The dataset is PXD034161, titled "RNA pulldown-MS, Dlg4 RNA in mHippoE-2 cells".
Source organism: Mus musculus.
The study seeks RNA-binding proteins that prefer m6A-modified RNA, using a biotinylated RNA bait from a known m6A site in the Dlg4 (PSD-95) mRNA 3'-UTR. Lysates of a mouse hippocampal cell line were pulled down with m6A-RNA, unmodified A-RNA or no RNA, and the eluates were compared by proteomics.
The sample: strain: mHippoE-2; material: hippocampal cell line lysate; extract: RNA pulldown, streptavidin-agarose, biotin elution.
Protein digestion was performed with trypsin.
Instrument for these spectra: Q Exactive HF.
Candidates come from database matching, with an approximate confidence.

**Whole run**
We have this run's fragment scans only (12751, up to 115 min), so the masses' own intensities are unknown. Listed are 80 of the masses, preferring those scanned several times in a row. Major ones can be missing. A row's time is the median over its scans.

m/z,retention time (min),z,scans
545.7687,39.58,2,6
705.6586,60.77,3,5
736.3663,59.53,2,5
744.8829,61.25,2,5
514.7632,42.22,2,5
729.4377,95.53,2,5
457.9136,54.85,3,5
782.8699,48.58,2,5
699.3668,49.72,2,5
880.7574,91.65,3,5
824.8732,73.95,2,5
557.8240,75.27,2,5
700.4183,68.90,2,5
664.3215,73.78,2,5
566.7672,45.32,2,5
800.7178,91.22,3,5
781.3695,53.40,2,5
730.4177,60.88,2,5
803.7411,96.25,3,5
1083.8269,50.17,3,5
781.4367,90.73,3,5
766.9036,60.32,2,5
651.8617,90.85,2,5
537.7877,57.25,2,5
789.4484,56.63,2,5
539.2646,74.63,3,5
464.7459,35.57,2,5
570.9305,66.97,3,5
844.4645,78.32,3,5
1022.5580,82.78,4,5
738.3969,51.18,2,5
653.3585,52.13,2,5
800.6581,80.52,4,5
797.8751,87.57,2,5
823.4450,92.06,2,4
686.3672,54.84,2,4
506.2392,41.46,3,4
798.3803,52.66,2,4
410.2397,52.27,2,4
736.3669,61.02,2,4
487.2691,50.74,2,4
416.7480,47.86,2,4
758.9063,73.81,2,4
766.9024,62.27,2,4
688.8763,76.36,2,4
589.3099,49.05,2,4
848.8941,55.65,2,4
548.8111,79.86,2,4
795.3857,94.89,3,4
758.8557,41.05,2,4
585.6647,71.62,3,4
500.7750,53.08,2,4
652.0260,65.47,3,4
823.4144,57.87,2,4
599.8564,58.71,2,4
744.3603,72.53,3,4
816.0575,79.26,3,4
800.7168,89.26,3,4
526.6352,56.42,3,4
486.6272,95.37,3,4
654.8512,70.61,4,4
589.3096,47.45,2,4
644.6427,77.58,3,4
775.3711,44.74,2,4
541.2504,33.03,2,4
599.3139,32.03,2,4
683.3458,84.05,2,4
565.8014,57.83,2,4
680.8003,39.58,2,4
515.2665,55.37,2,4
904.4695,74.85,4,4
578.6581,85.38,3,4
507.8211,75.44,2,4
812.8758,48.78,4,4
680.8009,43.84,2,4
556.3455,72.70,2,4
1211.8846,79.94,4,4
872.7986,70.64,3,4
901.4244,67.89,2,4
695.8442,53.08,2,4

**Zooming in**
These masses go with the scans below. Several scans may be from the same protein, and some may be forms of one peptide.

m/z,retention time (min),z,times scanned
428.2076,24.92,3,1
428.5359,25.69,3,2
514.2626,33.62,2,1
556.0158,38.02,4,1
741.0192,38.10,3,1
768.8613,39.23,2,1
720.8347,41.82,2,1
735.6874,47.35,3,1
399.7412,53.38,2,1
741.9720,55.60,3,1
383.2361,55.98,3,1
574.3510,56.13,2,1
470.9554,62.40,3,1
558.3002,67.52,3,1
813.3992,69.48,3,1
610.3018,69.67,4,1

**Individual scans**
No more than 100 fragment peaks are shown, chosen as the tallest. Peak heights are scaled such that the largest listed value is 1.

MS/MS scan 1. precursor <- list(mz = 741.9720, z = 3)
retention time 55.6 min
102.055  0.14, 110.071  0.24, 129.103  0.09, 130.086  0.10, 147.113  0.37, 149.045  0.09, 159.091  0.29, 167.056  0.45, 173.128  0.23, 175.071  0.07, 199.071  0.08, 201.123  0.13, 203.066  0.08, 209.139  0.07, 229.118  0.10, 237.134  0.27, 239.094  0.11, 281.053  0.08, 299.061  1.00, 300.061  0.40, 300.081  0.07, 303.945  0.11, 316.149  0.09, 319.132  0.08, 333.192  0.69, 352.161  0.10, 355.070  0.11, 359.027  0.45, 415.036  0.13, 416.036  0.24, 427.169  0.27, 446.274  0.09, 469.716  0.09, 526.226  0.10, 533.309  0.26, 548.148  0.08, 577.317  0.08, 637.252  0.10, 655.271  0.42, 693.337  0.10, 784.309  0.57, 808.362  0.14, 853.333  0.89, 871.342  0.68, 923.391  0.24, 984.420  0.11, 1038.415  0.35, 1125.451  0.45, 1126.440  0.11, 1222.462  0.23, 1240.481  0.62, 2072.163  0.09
Peptide call: HVDSSEESLDSDDDC[Carbamidomethyl]SLWK (confidence 99%)
Ion assignments: 102.055 E immonium; 110.071 H immonium; 129.103 y1-H2O+; 130.086 y1-NH3+; 147.113 y1+; 159.091 W immonium; 173.128 internal SL-CO; 175.071 internal SS; 201.123 internal SL; 203.066 internal DS; 209.139 a2+; 229.118 internal LD; 237.134 b2+; 316.149 internal SLD; 319.132 b6-H2O++; 333.192 y2+; 352.161 b3+; 427.169 b8-H2O++; 446.274 y3+; 526.226 b5+; 533.309 y4+; 637.252 b6-H2O+; 655.271 b6+; 693.337 y5+; 784.309 b7+; 808.362 y6+; 853.333 b8-H2O+; 871.342 b8+; 923.391 y7+; 984.420 b9+; 1038.415 y8+; 1125.451 y9+; 1222.462 y10-H2O+; 1240.481 y10+

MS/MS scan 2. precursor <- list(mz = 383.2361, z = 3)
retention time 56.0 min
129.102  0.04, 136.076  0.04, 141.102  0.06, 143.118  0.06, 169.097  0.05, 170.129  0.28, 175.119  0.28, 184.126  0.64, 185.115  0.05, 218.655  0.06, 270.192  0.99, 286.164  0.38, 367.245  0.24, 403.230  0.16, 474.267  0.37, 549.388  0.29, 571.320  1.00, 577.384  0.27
Peptide call: RLPPLPAVER (confidence 99%)
Ion assignments: 141.102 internal PA-CO; 169.097 internal PA; 175.119 y1+; 184.126 b3++; 270.192 b2+; 286.164 y5++; 367.245 b3+; 403.230 y3+; 474.267 y4+; 549.388 a5+; 571.320 y5+; 577.384 b5+

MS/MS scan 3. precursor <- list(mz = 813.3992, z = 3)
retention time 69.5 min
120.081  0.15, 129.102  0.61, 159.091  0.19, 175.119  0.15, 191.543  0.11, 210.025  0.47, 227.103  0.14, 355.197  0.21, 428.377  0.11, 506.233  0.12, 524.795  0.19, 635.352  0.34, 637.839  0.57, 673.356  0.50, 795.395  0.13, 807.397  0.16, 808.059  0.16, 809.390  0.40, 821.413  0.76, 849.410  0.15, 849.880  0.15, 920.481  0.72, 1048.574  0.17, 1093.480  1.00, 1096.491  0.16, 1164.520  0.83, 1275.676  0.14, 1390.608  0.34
Peptide call: GRYEITEEDAPEKVADEIAFR (confidence 90%)
Ion assignments: 120.081 F immonium; 175.119 y1+; 227.103 internal PE; 355.197 internal PEK; 506.233 b4+; 524.795 y9++; 635.352 y5+; 637.839 y11++; 673.356 y12++; 795.395 y14++; 807.397 prec-H2O+++; 809.390 b14++; 821.413 y7+; 849.410 b7+; 920.481 y8+; 1048.574 y9+; 1093.480 b9+; 1164.520 b10+; 1390.608 b12+

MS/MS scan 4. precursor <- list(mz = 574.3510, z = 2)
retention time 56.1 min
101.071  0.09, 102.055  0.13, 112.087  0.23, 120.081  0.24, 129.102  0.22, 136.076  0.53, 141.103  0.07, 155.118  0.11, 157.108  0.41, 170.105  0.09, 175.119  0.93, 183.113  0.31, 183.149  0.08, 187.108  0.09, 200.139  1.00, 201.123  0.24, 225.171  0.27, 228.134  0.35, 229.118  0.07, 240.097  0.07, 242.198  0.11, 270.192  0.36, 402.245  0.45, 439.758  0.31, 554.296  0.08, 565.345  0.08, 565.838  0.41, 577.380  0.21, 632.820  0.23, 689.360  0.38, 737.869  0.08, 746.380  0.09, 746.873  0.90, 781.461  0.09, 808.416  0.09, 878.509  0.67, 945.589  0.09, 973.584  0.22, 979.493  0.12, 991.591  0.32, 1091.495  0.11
The same neutral mass as scan 2, at another charge and at about the same time. Recurring here: scan 2's b2+, b5+ and y1+.
Peptide call: RLPPLPAVER (confidence 99%)
Ion assignments: 102.055 E immonium; 112.087 R-NH3 immonium; 157.108 y1-H2O+; 175.119 y1+; 242.198 a2+; 270.192 b2+; 439.758 y8++; 554.296 y5-NH3+; 565.345 prec-H2O++; 565.838 prec-NH3++; 577.380 b5+; 781.461 y7+; 878.509 y8+; 945.589 a9+; 973.584 b9+; 991.591 y9+

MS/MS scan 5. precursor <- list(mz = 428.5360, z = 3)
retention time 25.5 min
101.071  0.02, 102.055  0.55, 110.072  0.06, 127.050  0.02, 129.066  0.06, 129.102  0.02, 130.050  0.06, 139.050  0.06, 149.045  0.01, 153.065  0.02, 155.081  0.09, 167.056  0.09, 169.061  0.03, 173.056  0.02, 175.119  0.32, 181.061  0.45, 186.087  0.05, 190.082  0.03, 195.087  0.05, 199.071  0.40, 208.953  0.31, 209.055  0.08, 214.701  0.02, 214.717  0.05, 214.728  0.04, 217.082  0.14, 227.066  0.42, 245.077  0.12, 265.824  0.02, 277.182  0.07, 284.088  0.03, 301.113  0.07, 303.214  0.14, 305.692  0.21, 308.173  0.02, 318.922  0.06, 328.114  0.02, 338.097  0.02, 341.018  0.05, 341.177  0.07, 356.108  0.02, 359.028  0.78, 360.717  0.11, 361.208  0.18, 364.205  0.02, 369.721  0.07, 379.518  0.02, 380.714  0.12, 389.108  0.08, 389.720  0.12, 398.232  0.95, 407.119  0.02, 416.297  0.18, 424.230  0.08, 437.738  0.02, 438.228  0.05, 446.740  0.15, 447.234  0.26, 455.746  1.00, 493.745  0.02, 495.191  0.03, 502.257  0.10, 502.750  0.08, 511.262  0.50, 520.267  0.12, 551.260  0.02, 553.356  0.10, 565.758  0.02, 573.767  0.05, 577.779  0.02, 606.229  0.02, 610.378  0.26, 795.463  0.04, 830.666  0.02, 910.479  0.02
Peptide call: EDEN[Deamidated]GQGHLKR (confidence 99%)
Ion assignments: 101.071 Q immonium; 102.055 a1+; 110.072 H immonium; 173.056 internal N[Deamidated]G; 175.119 y1+; 186.087 internal GQ; 195.087 internal GH; 217.082 a2+; 227.066 b2-H2O+; 245.077 b2+; 277.182 y4++; 301.113 internal N[Deamidated]GQ; 303.214 y2+; 305.692 y5++; 308.173 internal GHL; 356.108 b3-H2O+; 361.208 y6-NH3++; 369.721 y6++; 389.720 y7-NH3++; 398.232 y7++; 416.297 y3+; 447.234 y8-NH3++; 455.746 y8++; 511.262 y9-H2O++; 520.267 y9++; 553.356 y4+; 577.779 y10++; 610.378 y5+; 795.463 y7+; 910.479 y8+

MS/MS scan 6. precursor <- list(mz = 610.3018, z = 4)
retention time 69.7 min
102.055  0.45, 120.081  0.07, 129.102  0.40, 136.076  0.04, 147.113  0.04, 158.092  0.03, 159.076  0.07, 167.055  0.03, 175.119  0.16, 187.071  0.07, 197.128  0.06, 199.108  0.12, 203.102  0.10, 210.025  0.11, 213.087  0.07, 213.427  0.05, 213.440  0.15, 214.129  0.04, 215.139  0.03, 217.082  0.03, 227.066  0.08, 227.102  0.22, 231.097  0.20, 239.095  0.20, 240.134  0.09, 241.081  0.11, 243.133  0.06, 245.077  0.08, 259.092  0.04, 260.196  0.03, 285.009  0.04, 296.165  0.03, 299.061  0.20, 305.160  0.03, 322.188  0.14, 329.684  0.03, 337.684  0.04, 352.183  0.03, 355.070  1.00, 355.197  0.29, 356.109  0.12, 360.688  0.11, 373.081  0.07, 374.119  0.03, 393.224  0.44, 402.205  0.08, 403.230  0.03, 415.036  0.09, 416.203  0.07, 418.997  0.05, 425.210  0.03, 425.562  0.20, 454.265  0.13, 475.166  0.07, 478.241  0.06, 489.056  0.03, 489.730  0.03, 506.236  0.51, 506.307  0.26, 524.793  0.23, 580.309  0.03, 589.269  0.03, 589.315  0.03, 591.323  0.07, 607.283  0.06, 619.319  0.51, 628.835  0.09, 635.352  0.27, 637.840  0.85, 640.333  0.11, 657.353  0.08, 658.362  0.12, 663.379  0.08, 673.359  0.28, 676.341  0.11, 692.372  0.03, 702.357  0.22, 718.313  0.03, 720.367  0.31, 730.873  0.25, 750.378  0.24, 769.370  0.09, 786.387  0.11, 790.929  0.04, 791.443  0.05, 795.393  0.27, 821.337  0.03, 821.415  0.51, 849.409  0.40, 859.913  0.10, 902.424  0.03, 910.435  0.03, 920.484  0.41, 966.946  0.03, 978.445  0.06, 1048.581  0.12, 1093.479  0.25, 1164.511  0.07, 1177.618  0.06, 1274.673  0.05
The same neutral mass as scan 3, in a different charge state and at about the same time. Recurring here: scan 3's y5+, y7+, y8+, y9+, y9++, y11++, y12++ and y14++.
Peptide call: GRYEITEEDAPEKVADEIAFR (confidence 99%)
Ion assignments: 102.055 E immonium; 120.081 F immonium; 136.076 Y immonium; 158.092 y1-NH3+; 159.076 internal DA-CO; 175.119 y1+; 187.071 internal DA; 197.128 internal IT-H2O; 199.108 internal PE-CO; 203.102 internal TE-CO; 213.087 internal TE-H2O; 214.129 b2+; 215.139 internal IT; 217.082 internal ED-CO; 227.066 internal ED-H2O; 227.102 internal PE; 231.097 internal TE; 241.081 internal EE-H2O; 243.133 internal EI; 245.077 internal ED; 259.092 internal EE; 305.160 y2-NH3+; 322.188 y2+; 355.197 internal PEK; 356.109 internal EED-H2O; 360.688 b6++; 374.119 internal EED; 393.224 y3+; 402.205 y7-H2O++; 416.203 b7-H2O++; 425.210 b7++; 425.562 y11+++; 454.265 internal PEKV; 475.166 internal TEED; 478.241 a4+; 489.730 b8++; 506.236 b4+; 506.307 y4+; 524.793 y9++; 580.309 y10-H2O++; 589.315 y10++; 591.323 a5+; 619.319 b5+; 628.835 y11-H2O++; 635.352 y5+; 637.840 y11++; 640.333 internal PEKVAD; 673.359 y12++; 692.372 a6+; 702.357 b6-H2O+; 720.367 b6+; 730.873 y13++; 750.378 y6+; 786.387 y14-H2O++; 795.393 y14++; 821.415 y7+; 849.409 b7+; 859.913 y15++; 902.424 b16++; 910.435 y16++; 920.484 y8+; 966.946 b17++; 978.445 b8+; 1048.581 y9+; 1093.479 b9+; 1164.511 b10+; 1177.618 y10+; 1274.673 y11+

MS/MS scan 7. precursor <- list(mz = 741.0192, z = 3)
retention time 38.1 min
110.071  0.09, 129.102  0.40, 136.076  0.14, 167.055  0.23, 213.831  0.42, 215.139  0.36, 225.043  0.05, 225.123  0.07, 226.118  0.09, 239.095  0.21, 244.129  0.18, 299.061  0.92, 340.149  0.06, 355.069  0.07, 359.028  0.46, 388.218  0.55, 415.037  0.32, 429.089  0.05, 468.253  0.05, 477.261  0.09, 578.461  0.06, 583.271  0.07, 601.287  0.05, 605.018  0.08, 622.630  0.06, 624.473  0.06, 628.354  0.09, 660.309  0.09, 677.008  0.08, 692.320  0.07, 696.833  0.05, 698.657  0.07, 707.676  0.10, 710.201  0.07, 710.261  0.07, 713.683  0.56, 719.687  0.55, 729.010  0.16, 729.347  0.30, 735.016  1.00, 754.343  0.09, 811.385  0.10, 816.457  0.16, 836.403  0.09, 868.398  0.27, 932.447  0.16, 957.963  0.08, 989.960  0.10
Peptide call: ELDKDLDEYM[Oxidation]HGDKKPGSK (confidence 99%)
Ion assignments: 110.071 H immonium; 129.102 y1-H2O+; 136.076 Y immonium; 215.139 a2+; 225.123 b2-H2O+; 340.149 b3-H2O+; 388.218 y4+; 477.261 y9++; 583.271 b5-H2O+; 601.287 b5+; 660.309 y17+++; 696.833 y12++; 719.687 prec-CH4SO+++; 735.016 prec-H2O+++; 754.343 y13++; 811.385 b7-H2O+; 816.457 y8+; 836.403 y15-CH4SO++; 868.398 y15++; 932.447 y16++; 957.963 y17-CH4SO++; 989.960 y17++

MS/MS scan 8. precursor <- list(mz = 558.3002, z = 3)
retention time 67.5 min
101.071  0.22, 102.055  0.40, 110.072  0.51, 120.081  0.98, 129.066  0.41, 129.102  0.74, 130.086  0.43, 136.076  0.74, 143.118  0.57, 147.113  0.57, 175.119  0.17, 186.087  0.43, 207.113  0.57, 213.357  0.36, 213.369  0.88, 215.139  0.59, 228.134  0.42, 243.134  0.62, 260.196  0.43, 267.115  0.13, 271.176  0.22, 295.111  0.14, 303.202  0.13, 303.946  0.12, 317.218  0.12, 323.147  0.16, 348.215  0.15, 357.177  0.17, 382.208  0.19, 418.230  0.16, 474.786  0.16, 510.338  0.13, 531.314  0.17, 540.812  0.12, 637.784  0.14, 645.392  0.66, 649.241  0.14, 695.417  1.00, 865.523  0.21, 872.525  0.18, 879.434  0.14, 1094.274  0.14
Peptide call: AGGLM[Oxidation]FNTGIGQHILK (confidence 99%)
Ion assignments: 101.071 a2+; 110.072 H immonium; 120.081 F immonium; 129.066 b2+; 129.102 y1-H2O+; 130.086 y1-NH3+; 147.113 y1+; 186.087 b3+; 228.134 internal GGL; 260.196 y2+; 323.147 internal GQH; 348.215 y6++; 382.208 b5-CH4SO+; 474.786 y9-H2O++; 510.338 y4+; 540.812 y10++; 695.417 y6+; 865.523 y8+

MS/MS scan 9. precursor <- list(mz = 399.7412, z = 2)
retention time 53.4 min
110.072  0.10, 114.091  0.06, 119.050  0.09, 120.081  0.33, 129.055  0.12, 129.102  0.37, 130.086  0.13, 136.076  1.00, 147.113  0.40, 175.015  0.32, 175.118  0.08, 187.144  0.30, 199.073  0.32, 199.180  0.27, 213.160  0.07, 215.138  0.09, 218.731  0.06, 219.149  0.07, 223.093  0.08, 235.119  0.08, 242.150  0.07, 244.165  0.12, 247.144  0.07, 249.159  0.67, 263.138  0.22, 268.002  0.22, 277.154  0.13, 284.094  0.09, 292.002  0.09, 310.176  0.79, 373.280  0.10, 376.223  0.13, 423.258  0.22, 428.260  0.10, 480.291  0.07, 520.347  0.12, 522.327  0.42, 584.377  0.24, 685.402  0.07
Peptide call: unassigned

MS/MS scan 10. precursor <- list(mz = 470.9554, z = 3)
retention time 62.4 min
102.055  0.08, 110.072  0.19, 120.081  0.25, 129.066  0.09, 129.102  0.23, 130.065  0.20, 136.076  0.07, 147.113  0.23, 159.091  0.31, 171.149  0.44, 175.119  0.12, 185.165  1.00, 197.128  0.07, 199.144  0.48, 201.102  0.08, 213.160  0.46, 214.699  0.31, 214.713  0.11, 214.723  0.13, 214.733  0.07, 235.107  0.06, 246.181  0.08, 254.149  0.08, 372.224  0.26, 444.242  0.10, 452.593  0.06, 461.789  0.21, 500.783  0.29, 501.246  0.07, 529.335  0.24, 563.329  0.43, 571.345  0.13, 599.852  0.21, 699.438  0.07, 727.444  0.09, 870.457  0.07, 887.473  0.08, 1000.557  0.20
Peptide call: LVVVLC[Carbamidomethyl]NLKPQK (confidence 99%)
Ion assignments: 129.102 y1-H2O+; 147.113 y1+; 185.165 a2+; 213.160 b2+; 372.224 y3+; 444.242 y7++; 500.783 y8++; 501.246 internal LC[Carbamidomethyl]NL; 599.852 y10++; 727.444 y6+; 870.457 y7-NH3+; 887.473 y7+; 1000.557 y8+

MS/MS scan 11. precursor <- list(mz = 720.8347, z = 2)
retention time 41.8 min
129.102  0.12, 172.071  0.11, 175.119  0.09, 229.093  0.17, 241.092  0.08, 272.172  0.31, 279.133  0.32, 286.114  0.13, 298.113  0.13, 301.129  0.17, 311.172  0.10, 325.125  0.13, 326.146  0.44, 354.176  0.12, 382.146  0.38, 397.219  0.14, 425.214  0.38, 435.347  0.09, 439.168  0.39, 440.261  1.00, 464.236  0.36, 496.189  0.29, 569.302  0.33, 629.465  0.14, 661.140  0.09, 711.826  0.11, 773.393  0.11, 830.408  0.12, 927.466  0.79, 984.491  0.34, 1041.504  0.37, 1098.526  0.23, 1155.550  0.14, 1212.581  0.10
Peptide call: MPNGM[Oxidation]YDGSALIR (confidence 75%)
Ion assignments: 175.119 y1+; 711.826 prec-H2O++; 1041.504 y9+; 1098.526 y10+; 1212.581 y11+

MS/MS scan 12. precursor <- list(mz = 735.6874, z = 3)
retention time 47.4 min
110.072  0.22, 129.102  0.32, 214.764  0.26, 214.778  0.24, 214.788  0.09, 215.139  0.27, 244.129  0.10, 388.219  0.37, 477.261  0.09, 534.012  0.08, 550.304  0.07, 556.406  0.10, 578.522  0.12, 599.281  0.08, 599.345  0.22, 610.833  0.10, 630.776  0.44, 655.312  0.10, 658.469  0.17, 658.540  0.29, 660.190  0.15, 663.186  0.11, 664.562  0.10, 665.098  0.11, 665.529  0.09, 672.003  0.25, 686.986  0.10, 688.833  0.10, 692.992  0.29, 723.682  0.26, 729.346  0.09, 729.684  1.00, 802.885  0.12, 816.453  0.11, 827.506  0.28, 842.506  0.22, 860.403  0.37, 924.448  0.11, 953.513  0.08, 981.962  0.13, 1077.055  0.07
Against scan 7, this peptide measures about 16.00 Da lighter. Shared peaks include scan 7's y4+, y8+ and y9++. Shifted by that mass, divided by the ion's charge: that scan's y12++ to 688.833, y15++ to 860.403, y16++ to 924.448, y17++ to 981.962.
Peptide call: ELDKDLDEYMHGDKKPGSK (confidence 90%)
Ion assignments: 110.072 H immonium; 129.102 y1-H2O+; 215.139 a2+; 388.219 y4+; 477.261 y9++; 688.833 y12++; 729.684 prec-H2O+++; 802.885 y14++; 816.453 y8+; 860.403 y15++; 924.448 y16++; 953.513 y9+; 981.962 y17++

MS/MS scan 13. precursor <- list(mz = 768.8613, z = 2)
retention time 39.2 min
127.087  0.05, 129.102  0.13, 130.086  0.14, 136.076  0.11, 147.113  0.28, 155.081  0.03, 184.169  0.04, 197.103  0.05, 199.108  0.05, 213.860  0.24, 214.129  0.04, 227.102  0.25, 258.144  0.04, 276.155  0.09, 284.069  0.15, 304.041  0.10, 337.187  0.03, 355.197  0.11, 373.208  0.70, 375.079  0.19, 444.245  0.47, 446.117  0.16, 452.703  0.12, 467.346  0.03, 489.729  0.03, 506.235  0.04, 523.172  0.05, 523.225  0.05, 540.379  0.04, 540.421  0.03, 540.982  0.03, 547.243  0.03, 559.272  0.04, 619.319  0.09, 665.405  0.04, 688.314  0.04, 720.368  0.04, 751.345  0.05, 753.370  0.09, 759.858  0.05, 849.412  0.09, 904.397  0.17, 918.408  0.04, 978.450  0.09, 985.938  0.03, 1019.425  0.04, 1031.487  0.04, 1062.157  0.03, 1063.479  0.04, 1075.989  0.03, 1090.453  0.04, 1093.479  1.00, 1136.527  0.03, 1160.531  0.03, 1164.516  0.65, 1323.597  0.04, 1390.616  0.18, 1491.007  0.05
Compared with scan 3, the neutral mass is about 901.47 Da lighter. Shared peaks include scan 3's b4+, b7+, b9+, b10+ and b12+.
Peptide call: GRYEITEEDAPEK (confidence 99%)
Ion assignments: 129.102 y1-H2O+; 130.086 y1-NH3+; 136.076 Y immonium; 147.113 y1+; 197.103 b2-NH3+; 199.108 internal PE-CO; 214.129 b2+; 227.102 internal PE; 258.144 y2-H2O+; 276.155 y2+; 355.197 y3-H2O+; 373.208 y3+; 444.245 y4+; 489.729 b8++; 506.235 b4+; 547.243 b9++; 559.272 y5+; 619.319 b5+; 688.314 y6+; 720.368 b6+; 759.858 prec-H2O++; 849.412 b7+; 918.408 y8+; 978.450 b8+; 1031.487 y9+; 1093.479 b9+; 1136.527 a10+; 1160.531 y10+; 1164.516 b10+; 1323.597 y11+; 1390.616 b12+

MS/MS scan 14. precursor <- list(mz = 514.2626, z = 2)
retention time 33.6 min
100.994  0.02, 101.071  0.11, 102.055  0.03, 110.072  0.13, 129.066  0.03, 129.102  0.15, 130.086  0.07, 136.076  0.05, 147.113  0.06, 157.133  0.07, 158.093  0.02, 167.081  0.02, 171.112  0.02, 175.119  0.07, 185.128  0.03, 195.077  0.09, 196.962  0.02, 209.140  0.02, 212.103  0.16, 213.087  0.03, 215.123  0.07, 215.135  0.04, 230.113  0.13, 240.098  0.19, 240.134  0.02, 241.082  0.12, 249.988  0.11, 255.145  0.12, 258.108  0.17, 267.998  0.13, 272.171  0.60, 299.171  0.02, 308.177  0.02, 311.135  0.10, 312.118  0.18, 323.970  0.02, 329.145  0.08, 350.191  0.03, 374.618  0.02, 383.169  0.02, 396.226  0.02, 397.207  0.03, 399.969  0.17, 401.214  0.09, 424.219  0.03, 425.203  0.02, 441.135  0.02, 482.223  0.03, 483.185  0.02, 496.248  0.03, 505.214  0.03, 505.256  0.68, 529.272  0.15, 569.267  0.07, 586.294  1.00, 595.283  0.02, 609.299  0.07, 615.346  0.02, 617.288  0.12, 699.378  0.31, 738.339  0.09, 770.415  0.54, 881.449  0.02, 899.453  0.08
Peptide call: QEALGQEPR (confidence 99%)
Ion assignments: 101.071 a1+; 102.055 E immonium; 157.133 internal AL-CO; 158.093 y1-NH3+; 171.112 internal LG; 175.119 y1+; 185.128 internal AL; 230.113 a2+; 240.098 b2-H2O+; 241.082 b2-NH3+; 255.145 y2-NH3+; 258.108 b2+; 272.171 y2+; 299.171 internal LGQ; 311.135 b3-H2O+; 312.118 b3-NH3+; 329.145 b3+; 350.191 y6++; 401.214 y3+; 424.219 b4-H2O+; 425.203 b4-NH3+; 482.223 b5-NH3+; 505.256 prec-H2O++; 529.272 y4+; 569.267 y5-NH3+; 586.294 y5+; 609.299 b6-H2O+; 699.378 y6+; 738.339 b7-H2O+; 770.415 y7+; 881.449 y8-H2O+; 899.453 y8+

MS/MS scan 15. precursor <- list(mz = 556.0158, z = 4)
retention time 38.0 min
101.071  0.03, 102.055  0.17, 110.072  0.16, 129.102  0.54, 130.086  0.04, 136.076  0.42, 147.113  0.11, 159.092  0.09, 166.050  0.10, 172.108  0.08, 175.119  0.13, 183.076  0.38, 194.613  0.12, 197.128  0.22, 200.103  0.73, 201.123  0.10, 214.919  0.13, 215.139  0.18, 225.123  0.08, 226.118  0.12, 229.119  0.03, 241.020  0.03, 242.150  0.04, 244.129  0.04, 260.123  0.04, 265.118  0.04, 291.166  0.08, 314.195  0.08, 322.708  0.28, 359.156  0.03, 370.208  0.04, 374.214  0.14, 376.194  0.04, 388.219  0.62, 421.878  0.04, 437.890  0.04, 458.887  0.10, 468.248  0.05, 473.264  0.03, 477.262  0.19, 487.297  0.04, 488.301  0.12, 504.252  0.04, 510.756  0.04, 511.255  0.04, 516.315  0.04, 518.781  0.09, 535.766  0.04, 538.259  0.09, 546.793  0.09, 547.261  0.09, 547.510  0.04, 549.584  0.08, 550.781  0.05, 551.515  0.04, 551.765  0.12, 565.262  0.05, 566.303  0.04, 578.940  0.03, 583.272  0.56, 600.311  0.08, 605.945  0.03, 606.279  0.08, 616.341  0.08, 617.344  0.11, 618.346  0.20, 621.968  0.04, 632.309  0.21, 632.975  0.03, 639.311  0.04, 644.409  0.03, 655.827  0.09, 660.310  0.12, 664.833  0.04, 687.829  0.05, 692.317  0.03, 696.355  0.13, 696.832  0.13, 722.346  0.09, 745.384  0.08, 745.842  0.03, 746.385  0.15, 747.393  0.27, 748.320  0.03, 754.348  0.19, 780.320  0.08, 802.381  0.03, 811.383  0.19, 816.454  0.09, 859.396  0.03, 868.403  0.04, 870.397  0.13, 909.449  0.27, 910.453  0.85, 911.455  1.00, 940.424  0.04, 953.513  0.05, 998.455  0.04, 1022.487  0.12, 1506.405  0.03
Same neutral mass as scan 7, at another charge and at about the same time. The peaks in common include that scan's y4+, y8+, y9++, y12++, y13++, y15++ and y17+++.
Peptide call: ELDKDLDEYM[Oxidation]HGDKKPGSK (confidence 99%)
Ion assignments: 102.055 a1+; 110.072 H immonium; 129.102 y1-H2O+; 130.086 y1-NH3+; 136.076 Y immonium; 147.113 y1+; 194.613 y4++; 215.139 a2+; 225.123 b2-H2O+; 291.166 y3+; 314.195 y6-NH3++; 322.708 y6++; 359.156 internal DKD; 370.208 y4-H2O+; 388.219 y4+; 421.878 y11+++; 468.248 b4-H2O+; 477.262 y9++; 516.315 y5+; 518.781 y10-CH4SO++; 550.781 y10++; 551.515 prec-H2O++++; 551.765 prec-NH3++++; 583.272 b5-H2O+; 600.311 y11-CH4SO++; 621.968 y16+++; 632.309 y11++; 644.409 y6+; 660.310 y17+++; 664.833 y12-CH4SO++; 687.829 y12-H2O++; 692.317 b18+++; 696.355 b6-H2O+; 696.832 y12++; 722.346 y13-CH4SO++; 754.348 y13++; 780.320 b13-H2O++; 802.381 y14-NH3++; 811.383 b7-H2O+; 816.454 y8+; 859.396 y15-H2O++; 868.403 y15++; 940.424 b8-H2O+; 953.513 y9+

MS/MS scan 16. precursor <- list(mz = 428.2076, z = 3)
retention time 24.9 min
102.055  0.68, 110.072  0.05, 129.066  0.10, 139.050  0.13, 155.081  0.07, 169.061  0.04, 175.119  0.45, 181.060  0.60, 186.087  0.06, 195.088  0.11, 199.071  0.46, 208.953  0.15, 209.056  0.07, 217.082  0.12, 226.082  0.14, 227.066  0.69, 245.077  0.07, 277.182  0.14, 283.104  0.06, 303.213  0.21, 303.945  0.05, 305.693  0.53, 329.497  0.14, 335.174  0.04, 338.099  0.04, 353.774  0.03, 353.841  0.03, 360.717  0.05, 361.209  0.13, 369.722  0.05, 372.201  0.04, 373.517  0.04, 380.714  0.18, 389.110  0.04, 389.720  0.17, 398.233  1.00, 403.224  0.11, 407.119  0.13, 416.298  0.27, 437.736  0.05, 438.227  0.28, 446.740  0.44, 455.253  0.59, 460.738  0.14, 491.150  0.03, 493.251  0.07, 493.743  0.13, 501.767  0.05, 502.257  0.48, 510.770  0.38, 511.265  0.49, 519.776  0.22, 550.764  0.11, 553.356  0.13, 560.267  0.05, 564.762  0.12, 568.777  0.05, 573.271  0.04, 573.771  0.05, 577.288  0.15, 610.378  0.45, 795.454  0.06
Against scan 5, the neutral mass is about 0.99 Da lighter. The peaks in common include scan 5's y3+, y4+, y4++, y5+, y5++, y6++, y7+ and y7++. Shifted by that mass, divided by the ion's charge: that scan's y8++ to 455.253, y9++ to 519.776, y10++ to 577.288.
Peptide call: EDENGQGHLKR (confidence 99%)
Ion assignments: 102.055 a1+; 110.072 H immonium; 175.119 y1+; 186.087 internal GQ; 195.088 internal GH; 217.082 a2+; 227.066 b2-H2O+; 245.077 b2+; 277.182 y4++; 303.213 y2+; 305.693 y5++; 361.209 y6-NH3++; 369.722 y6++; 389.720 y7-NH3++; 398.233 y7++; 416.298 y3+; 446.740 y8-NH3++; 455.253 y8++; 510.770 y9-H2O++; 511.265 y9-NH3++; 519.776 y9++; 553.356 y4+; 568.777 y10-NH3++; 577.288 y10++; 610.378 y5+; 795.454 y7+

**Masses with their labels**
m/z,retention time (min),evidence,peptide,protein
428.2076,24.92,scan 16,EDENGQGHLKR,Phax
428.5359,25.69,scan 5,EDEN[Deamidated]GQGHLKR,Phax
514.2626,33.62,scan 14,QEALGQEPR,Rbm45
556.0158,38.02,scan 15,ELDKDLDEYM[Oxidation]HGDKKPGSK,Phax
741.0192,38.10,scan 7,ELDKDLDEYM[Oxidation]HGDKKPGSK,Phax
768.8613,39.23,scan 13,GRYEITEEDAPEK,Phax
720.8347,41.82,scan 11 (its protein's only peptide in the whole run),MPNGM[Oxidation]YDGSALIR (uncertain),"Chd4, if the peptide is right (rests on one peptide)"
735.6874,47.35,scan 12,ELDKDLDEYMHGDKKPGSK,Phax
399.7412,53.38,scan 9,no label,-
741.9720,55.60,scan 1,HVDSSEESLDSDDDC[Carbamidomethyl]SLWK,Phax
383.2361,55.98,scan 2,RLPPLPAVER,Stau1
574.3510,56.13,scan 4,RLPPLPAVER,Stau1
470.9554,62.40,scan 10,LVVVLC[Carbamidomethyl]NLKPQK,Yars1
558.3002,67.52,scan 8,AGGLM[Oxidation]FNTGIGQHILK,Dimt1
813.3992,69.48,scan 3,GRYEITEEDAPEKVADEIAFR,Phax
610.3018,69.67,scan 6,GRYEITEEDAPEKVADEIAFR,Phax

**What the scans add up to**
- Scans 1, 3, 5, 6, 7, 12, 13, 15 and 16: 5 peptides of Phosphorylated adapter RNA export protein (Phax, Q9JJT9). These scans cover residues 53-71, 161-190 and 208-228 of its 385 residues.